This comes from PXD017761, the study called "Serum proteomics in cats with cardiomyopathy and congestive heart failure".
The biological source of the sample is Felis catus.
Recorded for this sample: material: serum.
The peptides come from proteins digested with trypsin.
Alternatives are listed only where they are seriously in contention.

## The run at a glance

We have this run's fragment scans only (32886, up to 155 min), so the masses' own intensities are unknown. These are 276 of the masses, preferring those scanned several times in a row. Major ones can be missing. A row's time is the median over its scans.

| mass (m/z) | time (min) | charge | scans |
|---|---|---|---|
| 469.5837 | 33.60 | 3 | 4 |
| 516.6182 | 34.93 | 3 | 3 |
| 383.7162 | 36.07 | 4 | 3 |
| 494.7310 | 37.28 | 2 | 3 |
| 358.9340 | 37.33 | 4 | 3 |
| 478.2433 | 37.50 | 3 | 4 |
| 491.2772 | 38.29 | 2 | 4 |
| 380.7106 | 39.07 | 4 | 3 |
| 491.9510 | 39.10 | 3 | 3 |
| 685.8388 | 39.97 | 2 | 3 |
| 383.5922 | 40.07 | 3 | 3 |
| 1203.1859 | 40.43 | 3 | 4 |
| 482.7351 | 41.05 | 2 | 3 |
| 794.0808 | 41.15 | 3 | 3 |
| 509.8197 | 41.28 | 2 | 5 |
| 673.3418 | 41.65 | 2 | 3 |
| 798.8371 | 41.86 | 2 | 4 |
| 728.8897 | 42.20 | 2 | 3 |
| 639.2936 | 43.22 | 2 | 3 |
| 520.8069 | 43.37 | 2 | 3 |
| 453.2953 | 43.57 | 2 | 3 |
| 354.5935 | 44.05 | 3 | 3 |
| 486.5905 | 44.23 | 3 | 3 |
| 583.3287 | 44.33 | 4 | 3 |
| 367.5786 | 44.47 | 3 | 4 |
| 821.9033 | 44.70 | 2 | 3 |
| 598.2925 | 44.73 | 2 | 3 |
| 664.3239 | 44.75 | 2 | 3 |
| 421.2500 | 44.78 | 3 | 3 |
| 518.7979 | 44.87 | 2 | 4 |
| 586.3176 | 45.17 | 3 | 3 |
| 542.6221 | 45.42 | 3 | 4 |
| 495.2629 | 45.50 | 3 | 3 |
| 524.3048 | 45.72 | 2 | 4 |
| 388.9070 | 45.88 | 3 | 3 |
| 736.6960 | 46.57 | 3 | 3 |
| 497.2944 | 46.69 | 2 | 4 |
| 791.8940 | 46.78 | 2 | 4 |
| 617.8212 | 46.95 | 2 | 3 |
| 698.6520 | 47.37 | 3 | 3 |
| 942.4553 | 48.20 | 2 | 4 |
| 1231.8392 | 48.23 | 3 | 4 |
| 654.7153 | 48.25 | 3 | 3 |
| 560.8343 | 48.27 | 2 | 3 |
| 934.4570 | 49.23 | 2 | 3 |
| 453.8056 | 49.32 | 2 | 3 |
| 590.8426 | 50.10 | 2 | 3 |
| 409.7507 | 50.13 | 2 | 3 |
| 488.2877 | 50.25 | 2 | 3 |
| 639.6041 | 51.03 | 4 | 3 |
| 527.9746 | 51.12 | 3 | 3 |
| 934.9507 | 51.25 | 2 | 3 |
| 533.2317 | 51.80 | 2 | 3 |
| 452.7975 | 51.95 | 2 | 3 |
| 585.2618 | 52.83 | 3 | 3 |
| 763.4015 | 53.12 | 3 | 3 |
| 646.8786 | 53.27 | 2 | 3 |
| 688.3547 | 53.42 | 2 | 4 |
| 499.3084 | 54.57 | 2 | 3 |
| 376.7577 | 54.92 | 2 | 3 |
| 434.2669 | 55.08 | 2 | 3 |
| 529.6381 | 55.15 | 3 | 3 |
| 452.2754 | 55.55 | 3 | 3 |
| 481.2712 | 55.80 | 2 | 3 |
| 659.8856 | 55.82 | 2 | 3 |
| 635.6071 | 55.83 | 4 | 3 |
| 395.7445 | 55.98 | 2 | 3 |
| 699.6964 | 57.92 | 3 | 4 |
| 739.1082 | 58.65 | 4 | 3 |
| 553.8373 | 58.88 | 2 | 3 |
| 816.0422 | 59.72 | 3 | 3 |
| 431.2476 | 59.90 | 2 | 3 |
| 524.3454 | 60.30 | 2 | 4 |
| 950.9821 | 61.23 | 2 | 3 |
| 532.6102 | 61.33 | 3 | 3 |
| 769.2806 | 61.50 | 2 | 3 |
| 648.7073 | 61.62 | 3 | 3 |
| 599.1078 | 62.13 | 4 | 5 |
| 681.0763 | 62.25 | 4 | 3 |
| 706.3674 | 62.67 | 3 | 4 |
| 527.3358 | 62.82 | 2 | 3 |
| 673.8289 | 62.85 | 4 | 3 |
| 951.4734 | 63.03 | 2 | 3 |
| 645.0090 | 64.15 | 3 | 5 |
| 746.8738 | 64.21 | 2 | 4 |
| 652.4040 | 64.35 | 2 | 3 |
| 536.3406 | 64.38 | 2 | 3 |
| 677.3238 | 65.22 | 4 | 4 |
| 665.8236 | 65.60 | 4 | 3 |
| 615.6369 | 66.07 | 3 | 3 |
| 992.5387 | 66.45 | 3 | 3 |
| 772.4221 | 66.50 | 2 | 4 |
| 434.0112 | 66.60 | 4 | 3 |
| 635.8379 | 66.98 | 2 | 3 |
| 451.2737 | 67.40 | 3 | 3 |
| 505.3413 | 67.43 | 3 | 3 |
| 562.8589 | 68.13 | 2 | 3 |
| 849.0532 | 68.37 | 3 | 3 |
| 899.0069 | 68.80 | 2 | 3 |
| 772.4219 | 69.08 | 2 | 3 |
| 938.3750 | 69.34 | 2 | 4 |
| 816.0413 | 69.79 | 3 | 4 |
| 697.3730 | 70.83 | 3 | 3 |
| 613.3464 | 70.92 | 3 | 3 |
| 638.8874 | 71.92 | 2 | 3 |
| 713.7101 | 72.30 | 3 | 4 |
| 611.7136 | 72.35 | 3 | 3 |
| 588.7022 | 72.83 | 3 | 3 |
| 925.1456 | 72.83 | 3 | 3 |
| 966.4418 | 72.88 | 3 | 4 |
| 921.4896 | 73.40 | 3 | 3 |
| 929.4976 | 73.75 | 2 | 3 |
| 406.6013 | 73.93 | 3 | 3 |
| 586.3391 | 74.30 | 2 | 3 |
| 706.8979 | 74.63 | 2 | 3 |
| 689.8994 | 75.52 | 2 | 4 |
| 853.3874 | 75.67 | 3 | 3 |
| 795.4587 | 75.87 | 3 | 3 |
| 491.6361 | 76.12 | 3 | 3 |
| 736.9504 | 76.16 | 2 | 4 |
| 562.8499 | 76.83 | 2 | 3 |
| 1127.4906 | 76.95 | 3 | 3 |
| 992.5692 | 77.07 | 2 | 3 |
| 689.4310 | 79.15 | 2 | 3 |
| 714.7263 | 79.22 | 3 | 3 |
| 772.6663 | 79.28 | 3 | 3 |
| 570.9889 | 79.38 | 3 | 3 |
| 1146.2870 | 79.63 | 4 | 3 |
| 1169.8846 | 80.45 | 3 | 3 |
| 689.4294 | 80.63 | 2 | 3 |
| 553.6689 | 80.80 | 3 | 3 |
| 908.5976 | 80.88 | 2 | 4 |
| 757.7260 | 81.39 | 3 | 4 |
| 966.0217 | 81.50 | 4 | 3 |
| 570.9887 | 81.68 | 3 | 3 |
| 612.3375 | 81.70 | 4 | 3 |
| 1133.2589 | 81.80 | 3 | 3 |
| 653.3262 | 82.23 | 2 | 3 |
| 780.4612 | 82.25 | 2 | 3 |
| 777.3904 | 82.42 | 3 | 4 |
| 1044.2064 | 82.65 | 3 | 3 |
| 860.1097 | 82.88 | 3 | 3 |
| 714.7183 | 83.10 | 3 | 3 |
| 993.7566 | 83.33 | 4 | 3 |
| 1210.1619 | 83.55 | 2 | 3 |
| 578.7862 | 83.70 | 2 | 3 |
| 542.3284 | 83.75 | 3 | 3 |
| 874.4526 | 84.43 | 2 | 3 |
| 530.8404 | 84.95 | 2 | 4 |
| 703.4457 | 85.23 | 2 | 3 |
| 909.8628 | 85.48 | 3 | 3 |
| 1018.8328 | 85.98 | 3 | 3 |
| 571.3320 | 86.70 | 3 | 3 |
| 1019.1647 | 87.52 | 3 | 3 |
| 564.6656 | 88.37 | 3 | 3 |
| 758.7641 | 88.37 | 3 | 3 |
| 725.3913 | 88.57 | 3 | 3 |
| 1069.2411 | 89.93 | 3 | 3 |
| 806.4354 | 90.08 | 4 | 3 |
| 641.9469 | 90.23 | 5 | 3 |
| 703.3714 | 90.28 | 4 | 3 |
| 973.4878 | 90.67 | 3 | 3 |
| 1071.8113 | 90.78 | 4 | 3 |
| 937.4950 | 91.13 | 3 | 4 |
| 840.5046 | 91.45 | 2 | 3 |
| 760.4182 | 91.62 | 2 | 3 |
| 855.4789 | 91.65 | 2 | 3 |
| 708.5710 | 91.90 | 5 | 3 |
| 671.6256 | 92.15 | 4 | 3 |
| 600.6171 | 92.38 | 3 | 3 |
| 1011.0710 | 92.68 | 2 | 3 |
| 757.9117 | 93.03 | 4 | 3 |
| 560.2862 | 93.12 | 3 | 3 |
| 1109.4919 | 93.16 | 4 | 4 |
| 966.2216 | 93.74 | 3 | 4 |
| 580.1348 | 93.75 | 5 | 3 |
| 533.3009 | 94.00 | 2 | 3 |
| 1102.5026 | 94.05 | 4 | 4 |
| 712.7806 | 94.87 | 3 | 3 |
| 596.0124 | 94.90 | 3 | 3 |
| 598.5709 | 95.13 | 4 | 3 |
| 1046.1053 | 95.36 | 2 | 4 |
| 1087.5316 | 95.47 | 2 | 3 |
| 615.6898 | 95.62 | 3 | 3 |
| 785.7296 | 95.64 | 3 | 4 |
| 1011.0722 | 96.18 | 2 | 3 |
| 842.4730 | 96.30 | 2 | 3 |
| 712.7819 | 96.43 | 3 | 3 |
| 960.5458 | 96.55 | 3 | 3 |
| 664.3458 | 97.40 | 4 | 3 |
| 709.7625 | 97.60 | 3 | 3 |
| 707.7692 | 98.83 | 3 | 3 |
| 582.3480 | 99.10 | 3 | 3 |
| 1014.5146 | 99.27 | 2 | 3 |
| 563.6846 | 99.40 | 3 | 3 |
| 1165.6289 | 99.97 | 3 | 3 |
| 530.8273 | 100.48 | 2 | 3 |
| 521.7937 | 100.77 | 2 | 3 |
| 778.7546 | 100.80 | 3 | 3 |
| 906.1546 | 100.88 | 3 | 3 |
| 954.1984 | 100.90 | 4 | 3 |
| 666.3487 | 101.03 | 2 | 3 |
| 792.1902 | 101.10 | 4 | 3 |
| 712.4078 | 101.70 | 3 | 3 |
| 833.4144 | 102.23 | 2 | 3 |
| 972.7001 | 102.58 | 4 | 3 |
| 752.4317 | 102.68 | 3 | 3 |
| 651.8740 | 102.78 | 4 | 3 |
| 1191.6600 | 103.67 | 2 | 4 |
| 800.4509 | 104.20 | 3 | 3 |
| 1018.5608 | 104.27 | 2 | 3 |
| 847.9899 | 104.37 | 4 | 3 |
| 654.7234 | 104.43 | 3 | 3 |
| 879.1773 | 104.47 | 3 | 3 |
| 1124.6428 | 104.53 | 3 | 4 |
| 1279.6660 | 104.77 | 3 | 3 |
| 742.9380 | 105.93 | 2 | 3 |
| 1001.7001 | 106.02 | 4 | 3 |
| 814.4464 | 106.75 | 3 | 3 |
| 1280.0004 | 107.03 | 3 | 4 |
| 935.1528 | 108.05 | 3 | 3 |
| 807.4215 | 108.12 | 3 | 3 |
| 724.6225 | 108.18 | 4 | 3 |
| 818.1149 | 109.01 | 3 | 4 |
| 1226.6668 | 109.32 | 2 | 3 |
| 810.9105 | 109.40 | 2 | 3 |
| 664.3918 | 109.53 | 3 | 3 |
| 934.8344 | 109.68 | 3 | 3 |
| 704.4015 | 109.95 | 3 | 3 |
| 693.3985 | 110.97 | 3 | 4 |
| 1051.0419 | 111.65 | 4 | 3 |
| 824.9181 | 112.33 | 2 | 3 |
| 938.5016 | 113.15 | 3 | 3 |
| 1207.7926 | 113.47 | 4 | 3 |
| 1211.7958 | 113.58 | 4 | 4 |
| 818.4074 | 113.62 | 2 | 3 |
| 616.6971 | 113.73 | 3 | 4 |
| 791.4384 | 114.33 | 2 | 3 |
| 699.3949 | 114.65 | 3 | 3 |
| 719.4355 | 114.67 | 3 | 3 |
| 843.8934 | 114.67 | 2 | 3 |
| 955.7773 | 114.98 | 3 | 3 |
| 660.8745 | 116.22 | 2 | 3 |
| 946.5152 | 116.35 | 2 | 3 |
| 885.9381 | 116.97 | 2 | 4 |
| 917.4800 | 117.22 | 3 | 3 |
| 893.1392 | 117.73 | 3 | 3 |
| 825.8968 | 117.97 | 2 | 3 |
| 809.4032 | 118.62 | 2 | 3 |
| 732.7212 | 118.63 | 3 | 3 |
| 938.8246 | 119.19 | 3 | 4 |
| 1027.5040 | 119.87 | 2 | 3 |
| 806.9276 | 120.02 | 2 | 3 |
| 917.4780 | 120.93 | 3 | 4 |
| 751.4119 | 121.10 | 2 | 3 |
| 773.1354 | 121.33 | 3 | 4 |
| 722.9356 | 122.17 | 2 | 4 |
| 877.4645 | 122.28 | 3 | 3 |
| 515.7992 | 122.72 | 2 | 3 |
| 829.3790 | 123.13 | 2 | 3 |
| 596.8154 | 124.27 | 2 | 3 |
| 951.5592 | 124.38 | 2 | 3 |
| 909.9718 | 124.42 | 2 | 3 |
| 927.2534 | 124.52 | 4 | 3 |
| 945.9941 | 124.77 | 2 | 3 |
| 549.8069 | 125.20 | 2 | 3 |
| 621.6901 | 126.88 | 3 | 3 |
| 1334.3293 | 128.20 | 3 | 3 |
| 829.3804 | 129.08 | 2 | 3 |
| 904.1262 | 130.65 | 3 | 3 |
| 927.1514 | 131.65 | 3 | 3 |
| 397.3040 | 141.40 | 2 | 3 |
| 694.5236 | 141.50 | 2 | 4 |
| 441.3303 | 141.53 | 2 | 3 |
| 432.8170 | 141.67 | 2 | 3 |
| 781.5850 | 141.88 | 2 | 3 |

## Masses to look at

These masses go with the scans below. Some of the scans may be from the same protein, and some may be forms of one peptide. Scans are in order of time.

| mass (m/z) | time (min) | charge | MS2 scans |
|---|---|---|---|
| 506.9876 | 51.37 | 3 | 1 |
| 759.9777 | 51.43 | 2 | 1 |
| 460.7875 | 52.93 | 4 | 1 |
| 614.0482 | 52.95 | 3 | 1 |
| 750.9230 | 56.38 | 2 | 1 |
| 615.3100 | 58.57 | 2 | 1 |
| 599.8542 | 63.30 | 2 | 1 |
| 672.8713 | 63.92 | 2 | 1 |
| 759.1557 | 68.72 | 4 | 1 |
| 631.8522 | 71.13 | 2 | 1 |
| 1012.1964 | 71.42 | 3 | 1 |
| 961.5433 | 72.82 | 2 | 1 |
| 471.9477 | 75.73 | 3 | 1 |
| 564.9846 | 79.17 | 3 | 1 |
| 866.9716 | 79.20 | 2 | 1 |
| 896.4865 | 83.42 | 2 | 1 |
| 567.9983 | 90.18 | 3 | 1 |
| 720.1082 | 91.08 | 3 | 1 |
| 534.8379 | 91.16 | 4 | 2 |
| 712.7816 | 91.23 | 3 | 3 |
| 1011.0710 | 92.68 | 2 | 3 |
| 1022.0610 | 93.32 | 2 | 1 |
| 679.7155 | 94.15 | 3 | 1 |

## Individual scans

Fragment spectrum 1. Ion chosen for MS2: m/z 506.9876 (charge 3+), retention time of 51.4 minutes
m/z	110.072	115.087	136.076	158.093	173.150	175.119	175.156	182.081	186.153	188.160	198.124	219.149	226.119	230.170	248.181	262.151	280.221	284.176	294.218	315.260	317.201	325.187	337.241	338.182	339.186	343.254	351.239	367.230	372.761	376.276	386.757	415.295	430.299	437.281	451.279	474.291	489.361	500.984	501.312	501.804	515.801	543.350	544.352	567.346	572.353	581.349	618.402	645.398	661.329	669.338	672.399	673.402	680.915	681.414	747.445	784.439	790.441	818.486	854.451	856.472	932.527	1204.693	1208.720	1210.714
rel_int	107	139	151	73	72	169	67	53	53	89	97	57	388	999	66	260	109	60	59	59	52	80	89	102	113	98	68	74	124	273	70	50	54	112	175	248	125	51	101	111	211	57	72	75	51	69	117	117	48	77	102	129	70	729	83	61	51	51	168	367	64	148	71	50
Assignment: [TMT6plex]-K[TMT6plex]NAEELK[TMT6plex]
P(correct): 99%
From: Apolipoprotein A-IV (APOA4, M3W955)
Annotation:
mz,ion
230.17,intact tag
294.22,b1++
351.24,b2++
376.28,y1
386.76,b3++
451.28,b4++
489.36,y2
500.98,precursor-H2O+++
501.31,precursor-NH3+++
515.80,b5++
618.40,y3
747.45,y4
818.49,y5
932.53,y6

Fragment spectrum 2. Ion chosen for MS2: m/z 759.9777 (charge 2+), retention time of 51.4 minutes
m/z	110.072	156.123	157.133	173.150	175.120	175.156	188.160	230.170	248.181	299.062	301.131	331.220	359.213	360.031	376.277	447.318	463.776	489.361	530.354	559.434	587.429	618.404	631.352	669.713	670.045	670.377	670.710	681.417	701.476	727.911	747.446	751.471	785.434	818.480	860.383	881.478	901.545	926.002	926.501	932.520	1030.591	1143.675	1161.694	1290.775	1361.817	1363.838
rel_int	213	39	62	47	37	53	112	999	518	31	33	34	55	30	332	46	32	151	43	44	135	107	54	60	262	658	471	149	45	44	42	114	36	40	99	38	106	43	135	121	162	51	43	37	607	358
The same neutral mass as scan 1, in a different charge state and at about the same time. The peaks in common include scan 1's y1, y2, y3, y4, y5 and y6.
Assignment: [TMT6plex]-K[TMT6plex]NAEELK[TMT6plex]
P(correct): 99%
From: Apolipoprotein A-IV (APOA4, M3W955)
Annotation:
mz,ion
230.17,intact tag
376.28,y1
489.36,y2
559.43,a1
587.43,b1
618.40,y3
701.48,b2
747.45,y4
751.47,precursor-NH3++
818.48,y5
901.55,b4
932.52,y6
1030.59,b5
1143.68,b6

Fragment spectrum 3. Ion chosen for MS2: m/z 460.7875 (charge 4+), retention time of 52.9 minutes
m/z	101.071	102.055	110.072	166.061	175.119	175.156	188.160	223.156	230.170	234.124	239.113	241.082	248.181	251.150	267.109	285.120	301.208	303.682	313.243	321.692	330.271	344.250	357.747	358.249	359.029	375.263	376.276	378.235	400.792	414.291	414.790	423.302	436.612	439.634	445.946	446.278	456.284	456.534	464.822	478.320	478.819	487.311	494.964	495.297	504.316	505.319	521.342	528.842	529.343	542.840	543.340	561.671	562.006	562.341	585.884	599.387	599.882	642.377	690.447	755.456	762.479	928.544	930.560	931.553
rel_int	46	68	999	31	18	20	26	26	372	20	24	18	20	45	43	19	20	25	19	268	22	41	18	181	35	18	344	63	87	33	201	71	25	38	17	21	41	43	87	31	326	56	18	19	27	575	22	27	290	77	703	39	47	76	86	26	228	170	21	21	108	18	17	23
Assignment: [TMT6plex]-QK[TMT6plex]LQELHEK[TMT6plex]
P(correct): 99%
From: Apolipoprotein A-I (APOA1, A0ABI7YH13)
Annotation:
mz,ion
101.07,immonium Q
102.06,immonium E
110.07,immonium H
223.16,int LH-CO
230.17,intact tag
239.11,int HE-CO
251.15,int LH
267.11,int HE
321.69,y3++
358.25,b2++
376.28,y1
378.24,y4++
414.79,b3++
445.95,b7+++
446.28,b7+++ isotope
456.28,precursor-H2O++++
456.53,precursor-NH3++++
478.82,b4++
487.31,y2-H2O
505.32,y2
543.34,b5++
599.88,b6++
642.38,y3
755.46,y4

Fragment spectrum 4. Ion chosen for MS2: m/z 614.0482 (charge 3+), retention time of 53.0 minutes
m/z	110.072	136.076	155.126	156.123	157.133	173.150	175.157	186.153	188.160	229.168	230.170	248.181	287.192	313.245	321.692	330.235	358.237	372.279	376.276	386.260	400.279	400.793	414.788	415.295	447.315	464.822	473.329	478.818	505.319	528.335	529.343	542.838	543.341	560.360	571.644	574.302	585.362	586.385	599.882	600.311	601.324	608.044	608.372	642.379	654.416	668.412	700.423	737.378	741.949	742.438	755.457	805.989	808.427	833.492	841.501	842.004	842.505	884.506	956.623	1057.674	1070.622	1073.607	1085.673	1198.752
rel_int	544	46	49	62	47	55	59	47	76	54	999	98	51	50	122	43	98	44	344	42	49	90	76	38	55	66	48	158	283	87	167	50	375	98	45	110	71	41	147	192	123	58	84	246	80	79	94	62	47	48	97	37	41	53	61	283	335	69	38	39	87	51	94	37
The same neutral mass as scan 3, in a different charge state and at about the same time. Recurring here: that scan's b4++, b5++, b6++, y1, y2, y3, y3++ and y4.
Assignment: [TMT6plex]-QK[TMT6plex]LQELHEK[TMT6plex]
P(correct): 99%
From: Apolipoprotein A-I (APOA1, A0ABI7YH13)
Annotation:
mz,ion
110.07,immonium H
230.17,intact tag
321.69,y3++
330.24,a1
376.28,y1
414.79,b3++
478.82,b4++
505.32,y2
543.34,b5++
599.88,b6++
608.04,precursor-H2O+++
608.37,precursor-NH3+++
642.38,y3
668.41,b7++
741.95,y8++
755.46,y4
884.51,y5
956.62,b4
1057.67,a5
1085.67,b5
1198.75,b6

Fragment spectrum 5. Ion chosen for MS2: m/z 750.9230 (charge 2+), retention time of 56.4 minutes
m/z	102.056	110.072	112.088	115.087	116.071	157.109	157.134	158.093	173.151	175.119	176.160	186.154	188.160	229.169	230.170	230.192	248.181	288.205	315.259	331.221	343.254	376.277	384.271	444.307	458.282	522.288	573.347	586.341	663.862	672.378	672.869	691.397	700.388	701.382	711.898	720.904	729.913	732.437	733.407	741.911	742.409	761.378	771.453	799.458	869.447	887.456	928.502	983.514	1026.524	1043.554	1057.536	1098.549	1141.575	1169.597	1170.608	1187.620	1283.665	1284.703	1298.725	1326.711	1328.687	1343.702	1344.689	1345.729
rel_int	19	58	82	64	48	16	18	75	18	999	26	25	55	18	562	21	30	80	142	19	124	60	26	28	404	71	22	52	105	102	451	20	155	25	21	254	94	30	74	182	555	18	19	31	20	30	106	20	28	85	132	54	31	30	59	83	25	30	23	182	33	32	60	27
Assignment: [TMT6plex]-IDQNVEELRR
P(correct): 99%
From: Apolipoprotein A-IV (APOA4, M3W955)
Annotation:
mz,ion
102.06,immonium E
112.09,immonium R-NH3
157.11,y1-H2O
158.09,y1-NH3
175.12,y1
230.17,intact tag
315.26,a1
331.22,y2
343.25,b1
444.31,y3
458.28,b2
522.29,y8++
573.35,y4
586.34,b3
663.86,b9++
700.39,b4
741.91,precursor-H2O++
742.41,precursor-NH3++
771.45,a5
799.46,b5
928.50,b6
1026.52,y8-NH3
1043.55,y8
1057.54,b7
1141.58,y9-NH3
1170.61,b8
1298.73,a9
1326.71,b9

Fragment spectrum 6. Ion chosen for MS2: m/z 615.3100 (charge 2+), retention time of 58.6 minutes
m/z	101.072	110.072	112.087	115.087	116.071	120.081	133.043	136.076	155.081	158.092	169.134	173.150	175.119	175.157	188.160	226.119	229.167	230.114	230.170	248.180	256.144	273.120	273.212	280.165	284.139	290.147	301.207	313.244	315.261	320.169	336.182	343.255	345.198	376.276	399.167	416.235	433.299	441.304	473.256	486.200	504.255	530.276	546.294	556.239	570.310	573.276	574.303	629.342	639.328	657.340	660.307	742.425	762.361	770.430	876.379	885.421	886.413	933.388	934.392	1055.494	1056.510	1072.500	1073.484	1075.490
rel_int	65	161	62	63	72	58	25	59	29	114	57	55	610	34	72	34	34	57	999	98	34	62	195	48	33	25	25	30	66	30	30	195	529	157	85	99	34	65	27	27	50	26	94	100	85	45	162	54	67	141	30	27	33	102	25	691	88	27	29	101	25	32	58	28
Assignment: [TMT6plex]-DPQSPWDR
P(correct): 95%
From: Apolipoprotein A-I (APOA1, A0ABI7YH13)
Annotation:
mz,ion
101.07,immonium Q
112.09,immonium R-NH3
158.09,y1-NH3
175.12,y1
230.17,intact tag
273.12,y2-NH3
290.15,y2
345.20,b1
399.17,int PWD
486.20,int SPWD
570.31,b3
573.28,y4
629.34,a4
639.33,b4-H2O
657.34,b4
660.31,y5
885.42,y7
1055.49,b7

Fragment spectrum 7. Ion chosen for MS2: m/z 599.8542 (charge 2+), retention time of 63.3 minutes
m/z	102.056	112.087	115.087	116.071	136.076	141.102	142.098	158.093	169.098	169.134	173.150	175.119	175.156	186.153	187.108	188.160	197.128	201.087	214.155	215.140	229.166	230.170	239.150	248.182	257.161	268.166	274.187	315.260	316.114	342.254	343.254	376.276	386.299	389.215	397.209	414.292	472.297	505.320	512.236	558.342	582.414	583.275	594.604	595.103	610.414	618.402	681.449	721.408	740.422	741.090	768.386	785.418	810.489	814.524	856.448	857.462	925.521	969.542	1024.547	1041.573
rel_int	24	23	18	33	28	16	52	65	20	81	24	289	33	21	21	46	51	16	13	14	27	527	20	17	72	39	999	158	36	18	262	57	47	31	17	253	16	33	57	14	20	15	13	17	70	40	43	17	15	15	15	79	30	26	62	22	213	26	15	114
Assignment: [TMT6plex]-LAPVAEDVR
P(correct): 99%
From: Apolipoprotein A-IV (APOA4, M3W955)
Annotation:
mz,ion
102.06,immonium E
112.09,immonium R-NH3
141.10,int AP-CO
158.09,y1-NH3
169.10,int AP
169.13,int PV-CO
175.12,y1
197.13,int PV
201.09,int AE
230.17,intact tag
257.16,y2-NH3
268.17,int APV
274.19,y2
315.26,a1
316.11,int AED
343.25,b1
386.30,a2
389.22,y3
397.21,int PVAE
414.29,b2
512.24,int PVAED
582.41,a4
610.41,b4
681.45,b5
768.39,y7-NH3
785.42,y7
810.49,b6
856.45,y8
925.52,b7

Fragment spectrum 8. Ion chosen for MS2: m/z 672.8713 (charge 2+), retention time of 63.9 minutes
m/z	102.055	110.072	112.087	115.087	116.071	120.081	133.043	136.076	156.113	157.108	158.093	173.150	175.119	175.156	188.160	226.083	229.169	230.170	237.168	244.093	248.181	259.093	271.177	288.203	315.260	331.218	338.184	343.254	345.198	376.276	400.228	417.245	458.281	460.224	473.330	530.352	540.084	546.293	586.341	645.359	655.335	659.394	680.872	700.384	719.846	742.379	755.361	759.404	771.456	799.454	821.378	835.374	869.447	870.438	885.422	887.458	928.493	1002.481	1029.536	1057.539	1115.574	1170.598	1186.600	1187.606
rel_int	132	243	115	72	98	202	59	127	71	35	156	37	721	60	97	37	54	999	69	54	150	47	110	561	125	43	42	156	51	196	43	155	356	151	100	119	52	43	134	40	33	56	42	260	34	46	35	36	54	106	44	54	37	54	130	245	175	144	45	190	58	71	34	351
Against scan 5, the neutral mass is about 156.10 Da lighter. Recurring here: scan 5's b1, b2, b3, b4, b5, b6, b7 and y1. Moved by the same mass: scan 5's y3 to 288.20 (y2 here), y4 to 417.25 (y3 here), y8 to 887.46 (y7 here).
Assignment: [TMT6plex]-IDQNVEELR
P(correct): 99%
From: Apolipoprotein A-IV (APOA4, M3W955)
Annotation:
mz,ion
102.06,immonium E
112.09,immonium R-NH3
157.11,y1-H2O
158.09,y1-NH3
175.12,y1
230.17,intact tag
244.09,int DQ
259.09,int EE
271.18,y2-NH3
288.20,y2
315.26,a1
343.25,b1
417.25,y3
458.28,b2
546.29,y4
586.34,b3
645.36,y5
700.38,b4
742.38,y6-NH3
759.40,y6
771.46,a5
799.45,b5
869.45,y7-H2O
870.44,y7-NH3
887.46,y7
928.49,b6
1002.48,y8
1029.54,a7
1057.54,b7

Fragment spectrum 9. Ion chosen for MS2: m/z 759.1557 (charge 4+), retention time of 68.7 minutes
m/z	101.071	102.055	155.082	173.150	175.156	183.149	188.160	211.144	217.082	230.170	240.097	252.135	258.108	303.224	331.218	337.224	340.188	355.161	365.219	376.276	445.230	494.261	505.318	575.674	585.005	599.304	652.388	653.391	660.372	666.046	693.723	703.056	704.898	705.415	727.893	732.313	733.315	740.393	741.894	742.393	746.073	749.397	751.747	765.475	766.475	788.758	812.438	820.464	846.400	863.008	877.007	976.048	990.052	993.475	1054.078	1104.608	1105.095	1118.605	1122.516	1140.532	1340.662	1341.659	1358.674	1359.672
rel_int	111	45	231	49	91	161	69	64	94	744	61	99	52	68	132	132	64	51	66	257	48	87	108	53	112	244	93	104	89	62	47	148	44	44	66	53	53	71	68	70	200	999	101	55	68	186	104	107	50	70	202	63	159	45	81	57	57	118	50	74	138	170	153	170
Assignment: [TMT6plex]-EK[TMT6plex]ENQDRPLALPEQEQAPGPLES
P(correct): 90%
From: Apolipoprotein A-IV (APOA4, M3W955)
Annotation:
mz,ion
101.07,immonium Q
102.06,immonium E
217.08,y2-H2O
230.17,intact tag
252.14,int PGP
331.22,a1
340.19,int LPE
355.16,int PEQ
365.22,int PGPL
445.23,y4
494.26,int PGPLE
585.01,b11+++
599.30,y6
660.37,b13+++
703.06,b14+++
746.07,b15+++
788.76,b16+++
812.44,b17+++
820.46,b10++
877.01,b11++
990.05,b13++
1054.08,b14++
1118.61,b15++

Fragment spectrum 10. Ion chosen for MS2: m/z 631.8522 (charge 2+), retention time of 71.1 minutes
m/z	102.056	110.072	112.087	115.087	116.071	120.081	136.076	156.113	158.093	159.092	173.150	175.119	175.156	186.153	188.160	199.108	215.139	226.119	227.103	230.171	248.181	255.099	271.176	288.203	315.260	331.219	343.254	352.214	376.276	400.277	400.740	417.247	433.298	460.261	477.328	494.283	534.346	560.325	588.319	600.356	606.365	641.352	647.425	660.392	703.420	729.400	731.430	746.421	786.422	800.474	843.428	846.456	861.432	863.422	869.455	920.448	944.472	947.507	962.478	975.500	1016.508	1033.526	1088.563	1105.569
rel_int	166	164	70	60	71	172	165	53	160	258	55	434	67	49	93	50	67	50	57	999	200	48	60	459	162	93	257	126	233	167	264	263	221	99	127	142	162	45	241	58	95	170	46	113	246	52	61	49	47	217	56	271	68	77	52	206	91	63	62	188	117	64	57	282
Assignment: [TMT6plex]-LGPYADELR
P(correct): 99%
From: Apolipoprotein A-IV (APOA4, M3W955)
Annotation:
mz,ion
102.06,immonium E
112.09,immonium R-NH3
136.08,immonium Y
158.09,y1-NH3
175.12,y1
230.17,intact tag
271.18,y2-NH3
288.20,y2
315.26,a1
343.25,b1
400.28,b2
417.25,y3
660.39,b4
731.43,b5
846.46,b6
863.42,y7
920.45,y8
947.51,a7
975.50,b7
Probable co-eluting peptide: [TMT6plex]-IQEEGTEVELTGK[TMT6plex], charge 3, m/z 631.02; its peaks: y1 376.28, y2 433.30, y3 534.35, b3 600.36, y4 647.43, b4 729.40, b5 786.42, b7 1016.51

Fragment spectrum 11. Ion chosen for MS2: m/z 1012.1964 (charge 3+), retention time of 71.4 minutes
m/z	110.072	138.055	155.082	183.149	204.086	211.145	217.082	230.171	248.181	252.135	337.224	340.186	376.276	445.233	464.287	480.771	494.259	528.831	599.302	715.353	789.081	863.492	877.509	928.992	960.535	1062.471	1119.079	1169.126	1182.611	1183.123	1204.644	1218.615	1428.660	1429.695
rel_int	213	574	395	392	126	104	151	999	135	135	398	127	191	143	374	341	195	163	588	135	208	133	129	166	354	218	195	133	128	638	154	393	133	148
Against scan 9, this peptide measures about 0.97 Da heavier. Shared peaks include scan 9's y4 and y6. Shifted by that mass, divided by the ion's charge: scan 9's b11++ to 877.51, b15++ to 1119.08.
Assignment: [TMT6plex]-EK[TMT6plex]EN[Deamidated]QDRPLALPEQEQAPGPLES
P(correct): 90%
From: Apolipoprotein A-IV (APOA4, M3W955)
Annotation:
mz,ion
217.08,y2-H2O
230.17,intact tag
252.14,int PGP
340.19,int LPE
445.23,y4
480.77,b4++
494.26,int PGPLE
599.30,y6
877.51,b11++
960.54,b4
1119.08,b15++
1183.12,b16++

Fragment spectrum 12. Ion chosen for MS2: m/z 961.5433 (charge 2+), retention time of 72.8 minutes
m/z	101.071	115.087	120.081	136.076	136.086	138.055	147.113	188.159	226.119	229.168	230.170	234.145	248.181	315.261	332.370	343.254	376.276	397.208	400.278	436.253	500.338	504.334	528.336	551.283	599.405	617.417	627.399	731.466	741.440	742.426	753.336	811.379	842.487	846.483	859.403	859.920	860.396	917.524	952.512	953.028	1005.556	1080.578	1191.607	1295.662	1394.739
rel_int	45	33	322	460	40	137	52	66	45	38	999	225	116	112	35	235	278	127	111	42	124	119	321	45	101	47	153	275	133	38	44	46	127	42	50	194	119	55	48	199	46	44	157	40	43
Assignment: [TMT6plex]-LGQVNTYADNLQK[TMT6plex]
P(correct): 99%
From: Apolipoprotein A-IV (APOA4, M3W955)
Annotation:
mz,ion
101.07,immonium Q
136.08,immonium Y
230.17,intact tag
315.26,a1
343.25,b1
376.28,y1
400.28,b2
500.34,a3
504.33,y2
528.34,b3
599.41,y3-H2O
617.42,y3
627.40,b4
731.47,y4
741.44,b5
842.49,b6
846.48,y5
917.52,y6
953.03,precursor-NH3++
1005.56,b7
1080.58,y7
1191.61,b9
1295.66,y9
1394.74,y10

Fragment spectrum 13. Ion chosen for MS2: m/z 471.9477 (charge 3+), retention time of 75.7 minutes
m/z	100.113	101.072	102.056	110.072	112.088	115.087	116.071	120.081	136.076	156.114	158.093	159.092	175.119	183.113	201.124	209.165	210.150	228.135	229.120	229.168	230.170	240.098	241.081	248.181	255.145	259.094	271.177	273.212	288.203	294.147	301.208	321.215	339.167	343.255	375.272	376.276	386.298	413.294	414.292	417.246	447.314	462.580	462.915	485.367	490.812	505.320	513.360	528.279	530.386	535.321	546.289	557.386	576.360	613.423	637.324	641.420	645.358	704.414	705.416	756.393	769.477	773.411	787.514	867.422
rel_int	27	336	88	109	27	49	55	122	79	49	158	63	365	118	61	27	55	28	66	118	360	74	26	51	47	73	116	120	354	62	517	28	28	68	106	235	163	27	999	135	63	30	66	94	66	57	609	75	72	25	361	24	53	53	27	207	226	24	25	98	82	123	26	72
Assignment: [TMT6plex]-ALVQQVEELR
P(correct): 99%
From: Apolipoprotein A-IV (APOA4, M3W955)
Annotation:
mz,ion
101.07,immonium Q
102.06,immonium E
112.09,immonium R-NH3
158.09,y1-NH3
175.12,y1
201.12,int VE-CO
228.14,int VQ
229.12,int VE
230.17,intact tag
241.08,int EE-H2O
259.09,int EE
271.18,y2-NH3
273.21,a1
288.20,y2
301.21,b1
386.30,a2
414.29,b2
417.25,y3
485.37,a3
513.36,b3
528.28,y4-H2O
546.29,y4
613.42,a4
641.42,b4
645.36,y5
756.39,y6-NH3
769.48,b5
773.41,y6

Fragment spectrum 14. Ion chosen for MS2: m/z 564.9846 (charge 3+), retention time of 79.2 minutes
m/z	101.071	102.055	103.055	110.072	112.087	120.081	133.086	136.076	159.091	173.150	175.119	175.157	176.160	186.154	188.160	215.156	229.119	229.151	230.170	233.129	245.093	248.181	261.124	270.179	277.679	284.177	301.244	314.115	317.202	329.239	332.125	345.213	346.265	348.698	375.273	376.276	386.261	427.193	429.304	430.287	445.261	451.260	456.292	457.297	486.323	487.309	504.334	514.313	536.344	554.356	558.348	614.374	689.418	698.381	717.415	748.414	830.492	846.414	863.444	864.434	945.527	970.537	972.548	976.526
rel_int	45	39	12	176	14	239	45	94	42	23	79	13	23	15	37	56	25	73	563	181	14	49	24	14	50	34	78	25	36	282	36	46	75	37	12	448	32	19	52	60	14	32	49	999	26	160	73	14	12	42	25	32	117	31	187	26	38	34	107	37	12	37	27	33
Assignment: [TMT6plex]-VQPYLDD[Dehydrated]FQK[TMT6plex]
P(correct): 80%
Next best: another sequence or form [20%]
From: Apolipoprotein A-I (APOA1, A0ABI7YH13), if the peptide is right
Annotation:
mz,ion
101.07,immonium Q
120.08,immonium F
136.08,immonium Y
229.12,int LD
230.17,intact tag
233.13,int PY-CO
245.09,int D[Dehydrated]F
261.12,int PY
301.24,a1
329.24,b1
376.28,y1
429.30,a2
457.30,b2
486.32,y2-H2O
487.31,y2-NH3
504.33,y2
536.34,b3-H2O
554.36,b3
689.42,a4
717.42,b4
748.41,y4
830.49,b5
846.41,y5-NH3
863.44,y5
945.53,b6
976.53,y6

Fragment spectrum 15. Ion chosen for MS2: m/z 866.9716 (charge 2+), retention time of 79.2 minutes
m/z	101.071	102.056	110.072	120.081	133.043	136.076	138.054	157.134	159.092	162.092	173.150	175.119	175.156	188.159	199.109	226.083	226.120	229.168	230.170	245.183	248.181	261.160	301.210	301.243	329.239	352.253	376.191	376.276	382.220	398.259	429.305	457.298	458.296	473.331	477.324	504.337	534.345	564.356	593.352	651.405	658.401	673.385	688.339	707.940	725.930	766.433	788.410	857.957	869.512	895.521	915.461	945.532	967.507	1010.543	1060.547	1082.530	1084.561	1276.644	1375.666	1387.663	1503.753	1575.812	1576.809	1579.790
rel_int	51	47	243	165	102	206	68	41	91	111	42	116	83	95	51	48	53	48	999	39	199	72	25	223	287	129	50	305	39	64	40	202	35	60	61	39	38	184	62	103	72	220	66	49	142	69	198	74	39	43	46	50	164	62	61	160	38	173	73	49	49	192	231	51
Assignment: [TMT6plex]-VQPYLDDFQK[TMT6plex] plus a sodium ion in place of a proton (+21.982 Da), site not determined
P(correct): 90%
From: Apolipoprotein A-I (APOA1, A0ABI7YH13)
Annotation:
mz,ion
101.07,immonium Q
120.08,immonium F
136.08,immonium Y
230.17,intact tag
301.24,a1
329.24,b1
376.28,y1
429.31,a2
457.30,b2
504.34,y2
651.41,y3
788.41,y4
857.96,precursor-H2O++
945.53,b6
1082.53,b7
1276.64,y8
1387.66,y9-NH3

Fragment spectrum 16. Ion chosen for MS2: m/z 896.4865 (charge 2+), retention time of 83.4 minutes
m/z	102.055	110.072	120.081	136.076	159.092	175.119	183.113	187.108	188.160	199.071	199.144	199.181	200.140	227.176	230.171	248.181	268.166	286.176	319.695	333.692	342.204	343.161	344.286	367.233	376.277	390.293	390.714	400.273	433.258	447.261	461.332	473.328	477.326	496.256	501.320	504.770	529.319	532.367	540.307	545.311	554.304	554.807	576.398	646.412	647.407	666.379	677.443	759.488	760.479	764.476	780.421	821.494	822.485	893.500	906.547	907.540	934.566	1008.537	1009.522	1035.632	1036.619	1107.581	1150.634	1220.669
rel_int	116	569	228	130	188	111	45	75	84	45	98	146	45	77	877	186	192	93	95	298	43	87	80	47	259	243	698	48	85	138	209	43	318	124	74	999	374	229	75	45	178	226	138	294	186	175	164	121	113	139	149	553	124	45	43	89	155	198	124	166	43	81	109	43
Assignment: LLDNWDTLGSTVTK[TMT6plex]
P(correct): 99%
From: Apolipoprotein A-I (APOA1, A0ABI7YH13)
Annotation:
mz,ion
159.09,immonium W
199.18,a2
227.18,b2
230.17,intact tag
342.20,b3
343.16,int LDN
376.28,y1
477.33,y2
576.40,y3
677.44,y4
764.48,y5
821.49,y6
1035.63,y8

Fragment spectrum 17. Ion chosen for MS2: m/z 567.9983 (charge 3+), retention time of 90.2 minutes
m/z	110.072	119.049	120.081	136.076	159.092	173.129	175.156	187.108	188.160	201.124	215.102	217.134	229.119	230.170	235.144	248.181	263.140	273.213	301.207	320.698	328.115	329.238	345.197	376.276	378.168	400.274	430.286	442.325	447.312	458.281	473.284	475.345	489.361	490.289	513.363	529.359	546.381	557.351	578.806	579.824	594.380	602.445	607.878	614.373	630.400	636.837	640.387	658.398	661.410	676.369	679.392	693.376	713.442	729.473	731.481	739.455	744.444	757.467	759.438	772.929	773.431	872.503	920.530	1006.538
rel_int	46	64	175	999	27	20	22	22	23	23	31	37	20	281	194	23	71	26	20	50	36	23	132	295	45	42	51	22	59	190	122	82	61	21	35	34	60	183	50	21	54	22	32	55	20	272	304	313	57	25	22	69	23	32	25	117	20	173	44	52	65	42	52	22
Assignment: [TMT6plex]-DLVTVYVDAVK[TMT6plex] plus a sodium ion in place of a proton (+21.982 Da), site not determined
P(correct): 90%
From: Apolipoprotein A-I (APOA1, A0ABI7YH13)
Annotation:
mz,ion
136.08,immonium Y
173.13,int VT-CO
201.12,int VT
230.17,intact tag
235.14,int VY-CO
263.14,int VY
345.20,b1
376.28,y1
430.29,a2
458.28,b2
475.35,y2
529.36,a3
546.38,y3
557.35,b3
630.40,a4
640.39,b4-H2O
658.40,b4
729.47,a5
739.46,b5-H2O
757.47,b5
920.53,b6

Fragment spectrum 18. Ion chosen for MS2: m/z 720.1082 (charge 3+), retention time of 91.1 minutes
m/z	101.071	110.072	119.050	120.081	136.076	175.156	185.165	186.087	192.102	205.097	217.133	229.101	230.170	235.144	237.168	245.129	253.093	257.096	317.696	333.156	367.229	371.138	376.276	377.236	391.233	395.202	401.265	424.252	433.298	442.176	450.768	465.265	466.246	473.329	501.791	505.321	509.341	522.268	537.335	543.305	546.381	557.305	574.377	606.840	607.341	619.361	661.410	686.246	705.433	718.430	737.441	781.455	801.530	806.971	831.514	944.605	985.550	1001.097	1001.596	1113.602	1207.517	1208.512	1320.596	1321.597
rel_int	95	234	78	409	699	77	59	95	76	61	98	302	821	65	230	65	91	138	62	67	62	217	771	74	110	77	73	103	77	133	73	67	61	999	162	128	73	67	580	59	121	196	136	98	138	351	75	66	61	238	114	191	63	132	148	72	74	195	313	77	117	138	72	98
Assignment: unknown

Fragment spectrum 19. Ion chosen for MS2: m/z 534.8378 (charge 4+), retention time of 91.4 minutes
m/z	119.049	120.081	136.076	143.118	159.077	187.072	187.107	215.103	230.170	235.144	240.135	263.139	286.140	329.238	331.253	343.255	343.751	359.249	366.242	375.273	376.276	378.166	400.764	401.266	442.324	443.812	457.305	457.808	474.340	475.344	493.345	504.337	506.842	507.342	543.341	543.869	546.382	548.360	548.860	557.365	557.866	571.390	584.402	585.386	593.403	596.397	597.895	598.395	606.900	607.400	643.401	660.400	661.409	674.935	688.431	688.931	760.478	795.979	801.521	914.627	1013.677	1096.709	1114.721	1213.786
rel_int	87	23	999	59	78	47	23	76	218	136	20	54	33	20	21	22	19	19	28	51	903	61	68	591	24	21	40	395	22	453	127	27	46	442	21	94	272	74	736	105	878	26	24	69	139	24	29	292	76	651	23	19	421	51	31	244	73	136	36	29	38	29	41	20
Compared with scan 17, the neutral mass is about 434.35 Da heavier. The peaks in common include that scan's y1, y2 and y3.
Assignment: [TMT6plex]-VK[TMT6plex]DLVTVYVDAVK[TMT6plex]
P(correct): 99%
From: Apolipoprotein A-I (APOA1, A0ABI7YH13)
Annotation:
mz,ion
136.08,immonium Y
159.08,int DA-CO
187.07,int DA
187.11,int VD-CO
215.10,int VD
230.17,intact tag
235.14,int VY-CO
263.14,int VY
286.14,int VDA
329.24,b1
343.75,b2++
359.25,y1-NH3
376.28,y1
378.17,int YVD
401.27,b3++
457.81,b4++
475.34,y2
507.34,b5++
546.38,y3
548.86,b6-H2O++
557.87,b6++
598.40,b7-H2O++
607.40,b7++
643.40,y4-H2O
661.41,y4
688.93,b8++
760.48,y5
795.98,b10++
801.52,b3
1013.68,b5
1096.71,b6-H2O
1114.72,b6
1213.79,b7

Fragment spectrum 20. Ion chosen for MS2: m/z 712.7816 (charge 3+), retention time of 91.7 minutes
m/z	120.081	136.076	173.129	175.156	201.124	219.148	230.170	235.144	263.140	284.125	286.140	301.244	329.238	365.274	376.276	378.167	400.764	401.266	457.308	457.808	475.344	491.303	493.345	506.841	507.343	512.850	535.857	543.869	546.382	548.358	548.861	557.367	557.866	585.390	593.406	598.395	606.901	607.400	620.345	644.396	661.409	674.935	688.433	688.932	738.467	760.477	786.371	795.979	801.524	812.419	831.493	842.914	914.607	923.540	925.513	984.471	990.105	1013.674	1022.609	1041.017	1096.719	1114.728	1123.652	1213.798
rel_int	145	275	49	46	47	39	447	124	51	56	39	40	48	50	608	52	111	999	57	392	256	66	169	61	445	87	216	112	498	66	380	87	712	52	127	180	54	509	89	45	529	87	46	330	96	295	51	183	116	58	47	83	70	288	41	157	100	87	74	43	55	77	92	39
The same neutral mass as scan 19, in a different charge state and at about the same time. The peaks in common include that scan's b7++, b8++, b10++, y1, y2, y3, y4 and y5.
Assignment: [TMT6plex]-VK[TMT6plex]DLVTVYVDAVK[TMT6plex]
P(correct): 99%
From: Apolipoprotein A-I (APOA1, A0ABI7YH13)
Annotation:
mz,ion
136.08,immonium Y
173.13,int VT-CO
201.12,int VT
230.17,intact tag
235.14,int VY-CO
263.14,int VY
286.14,int VDA
301.24,a1
329.24,b1
376.28,y1
378.17,int YVD
401.27,b3++
457.81,b4++
475.34,y2
507.34,b5++
546.38,y3
548.86,b6-H2O++
557.87,b6++
598.40,b7-H2O++
607.40,b7++
661.41,y4
688.93,b8++
738.47,b9++
760.48,y5
795.98,b10++
801.52,b3
831.49,b11++
914.61,b4
923.54,y6
1013.67,b5
1022.61,y7
1096.72,b6-H2O
1114.73,b6
1123.65,y8
1213.80,b7

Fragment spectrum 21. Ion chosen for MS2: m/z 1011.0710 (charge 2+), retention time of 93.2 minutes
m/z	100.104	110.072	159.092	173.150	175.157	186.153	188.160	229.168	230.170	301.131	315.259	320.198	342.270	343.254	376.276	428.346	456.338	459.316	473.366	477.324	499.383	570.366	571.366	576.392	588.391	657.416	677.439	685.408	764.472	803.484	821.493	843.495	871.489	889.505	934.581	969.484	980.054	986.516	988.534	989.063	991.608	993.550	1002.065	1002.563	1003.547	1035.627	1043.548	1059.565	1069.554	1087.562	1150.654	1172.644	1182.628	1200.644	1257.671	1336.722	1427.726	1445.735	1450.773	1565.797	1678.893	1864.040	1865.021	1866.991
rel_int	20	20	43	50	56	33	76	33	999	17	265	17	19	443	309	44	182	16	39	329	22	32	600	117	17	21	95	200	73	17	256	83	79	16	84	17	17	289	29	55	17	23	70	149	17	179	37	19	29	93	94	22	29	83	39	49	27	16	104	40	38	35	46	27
Compared with scan 16, the neutral mass is about 229.17 Da heavier. The peaks in common include that scan's y1, y2, y3, y4, y5, y6 and y8. Moved by the same mass: that scan's b2 to 456.34, b3 to 571.37.
Assignment: [TMT6plex]-LLDNWDTLGSTVTK[TMT6plex]
P(correct): 99%
From: Apolipoprotein A-I (APOA1, A0ABI7YH13)
Annotation:
mz,ion
159.09,immonium W
230.17,intact tag
301.13,int NW
315.26,a1
343.25,b1
376.28,y1
428.35,a2
456.34,b2
459.32,y2-H2O
477.32,y2
571.37,b3
576.39,y3
657.42,a4
677.44,y4
685.41,b4
764.47,y5
803.48,y6-H2O
821.49,y6
843.50,a5
871.49,b5
934.58,y7
969.48,b6-NH3
986.52,b6
1002.07,precursor-H2O++
1002.56,precursor-NH3++
1035.63,y8
1059.57,a7
1069.55,b7-H2O
1087.56,b7
1150.65,y9
1172.64,a8
1182.63,b8-H2O
1200.64,b8
1257.67,b9
1336.72,y10
1427.73,b11-H2O
1445.74,b11
1450.77,y11
1565.80,y12
1678.89,y13

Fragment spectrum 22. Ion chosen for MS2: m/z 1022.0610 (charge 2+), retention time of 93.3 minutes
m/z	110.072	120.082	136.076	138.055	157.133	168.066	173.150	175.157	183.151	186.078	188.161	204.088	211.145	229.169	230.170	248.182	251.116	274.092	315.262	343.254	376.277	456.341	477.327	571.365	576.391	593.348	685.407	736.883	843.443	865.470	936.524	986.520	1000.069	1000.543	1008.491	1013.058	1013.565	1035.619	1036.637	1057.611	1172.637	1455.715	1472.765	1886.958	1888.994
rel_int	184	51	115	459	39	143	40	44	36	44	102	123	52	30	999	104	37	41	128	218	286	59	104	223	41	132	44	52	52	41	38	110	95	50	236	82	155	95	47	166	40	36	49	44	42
Compared with scan 21, the neutral mass is about 21.98 Da heavier. The peaks in common include that scan's b1, b2, b3, b4, y1, y2, y3 and y8. Shifted by that mass: that scan's b6 to 1008.49, y9 to 1172.64, y11 to 1472.77.
Assignment: [TMT6plex]-LLDNWDTLGSTVTK[TMT6plex] + a sodium ion in place of a proton (+21.982 Da) (site open)
P(correct): 90%
From: Apolipoprotein A-I (APOA1, A0ABI7YH13)
Annotation:
mz,ion
230.17,intact tag
315.26,a1
343.25,b1
376.28,y1
456.34,b2
477.33,y2
571.37,b3
576.39,y3
685.41,b4
736.88,y11++
1008.49,b6
1013.06,precursor-H2O++
1013.57,precursor-H2O++ isotope
1035.62,y8
1172.64,y9
1455.72,y11-NH3
1472.77,y11

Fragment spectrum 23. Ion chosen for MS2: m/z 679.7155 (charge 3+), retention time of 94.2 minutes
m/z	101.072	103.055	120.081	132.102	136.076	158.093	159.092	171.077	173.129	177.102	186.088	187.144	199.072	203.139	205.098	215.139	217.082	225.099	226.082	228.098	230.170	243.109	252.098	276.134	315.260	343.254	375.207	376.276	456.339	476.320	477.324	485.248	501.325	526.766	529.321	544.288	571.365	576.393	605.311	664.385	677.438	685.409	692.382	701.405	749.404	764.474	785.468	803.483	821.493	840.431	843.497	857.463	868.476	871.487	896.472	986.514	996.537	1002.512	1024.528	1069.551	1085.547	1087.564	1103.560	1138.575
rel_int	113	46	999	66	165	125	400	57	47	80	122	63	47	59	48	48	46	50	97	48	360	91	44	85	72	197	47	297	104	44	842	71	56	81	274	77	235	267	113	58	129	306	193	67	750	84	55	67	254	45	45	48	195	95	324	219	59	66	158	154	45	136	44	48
Assignment: unassigned

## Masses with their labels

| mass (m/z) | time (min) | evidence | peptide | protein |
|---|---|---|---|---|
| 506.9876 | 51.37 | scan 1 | [TMT6plex]-K[TMT6plex]NAEELK[TMT6plex] | APOA4 |
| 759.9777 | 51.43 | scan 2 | [TMT6plex]-K[TMT6plex]NAEELK[TMT6plex] | APOA4 |
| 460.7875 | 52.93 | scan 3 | [TMT6plex]-QK[TMT6plex]LQELHEK[TMT6plex] | APOA1 |
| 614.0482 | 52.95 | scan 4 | [TMT6plex]-QK[TMT6plex]LQELHEK[TMT6plex] | APOA1 |
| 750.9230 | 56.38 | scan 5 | [TMT6plex]-IDQNVEELRR | APOA4 |
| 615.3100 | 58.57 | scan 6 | [TMT6plex]-DPQSPWDR | APOA1 |
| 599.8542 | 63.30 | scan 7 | [TMT6plex]-LAPVAEDVR | APOA4 |
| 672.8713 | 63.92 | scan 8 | [TMT6plex]-IDQNVEELR | APOA4 |
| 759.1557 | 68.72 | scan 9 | [TMT6plex]-EK[TMT6plex]ENQDRPLALPEQEQAPGPLES | APOA4 |
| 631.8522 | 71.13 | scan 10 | [TMT6plex]-LGPYADELR | APOA4 |
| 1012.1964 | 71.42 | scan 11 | [TMT6plex]-EK[TMT6plex]EN[Deamidated]QDRPLALPEQEQAPGPLES | APOA4 |
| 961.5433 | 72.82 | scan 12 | [TMT6plex]-LGQVNTYADNLQK[TMT6plex] | APOA4 |
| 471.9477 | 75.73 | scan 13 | [TMT6plex]-ALVQQVEELR | APOA4 |
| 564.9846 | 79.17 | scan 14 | [TMT6plex]-VQPYLDD[Dehydrated]FQK[TMT6plex] (uncertain) | APOA1, if the peptide is right |
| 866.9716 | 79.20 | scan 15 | [TMT6plex]-VQPYLDDFQK[TMT6plex] plus a sodium ion in place of a proton (+21.982 Da), site not determined | APOA1 |
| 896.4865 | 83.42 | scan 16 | LLDNWDTLGSTVTK[TMT6plex] | APOA1 |
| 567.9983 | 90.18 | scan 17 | [TMT6plex]-DLVTVYVDAVK[TMT6plex] + a sodium ion in place of a proton (+21.982 Da) (site open) | APOA1 |
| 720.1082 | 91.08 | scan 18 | no label | - |
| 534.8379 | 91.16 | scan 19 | [TMT6plex]-VK[TMT6plex]DLVTVYVDAVK[TMT6plex] | APOA1 |
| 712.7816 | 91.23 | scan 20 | [TMT6plex]-VK[TMT6plex]DLVTVYVDAVK[TMT6plex] | APOA1 |
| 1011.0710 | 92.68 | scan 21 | [TMT6plex]-LLDNWDTLGSTVTK[TMT6plex] | APOA1 |
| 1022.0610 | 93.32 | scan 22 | [TMT6plex]-LLDNWDTLGSTVTK[TMT6plex] and a sodium ion in place of a proton (+21.982 Da), position not fixed by the fragments | APOA1 |
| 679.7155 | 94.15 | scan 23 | no label | - |

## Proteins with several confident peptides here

- Scans 1, 2, 5, 7, 8, 9, 10, 11, 12 and 13: 8 peptides of Apolipoprotein A-IV (APOA4, M3W955). These scans cover residues 66-78, 135-143, 212-221, 247-253, 267-275, 317-326 and 360-382 of its 382 residues.
- Scans 3, 4, 6, 15, 16, 17, 19, 20, 21 and 22: 6 peptides of Apolipoprotein A-I (APOA1, A0ABI7YH13). These scans cover residues 76-96, 119-132, 170-179 and 205-213 of its 316 residues. Scan 14 may belong here too.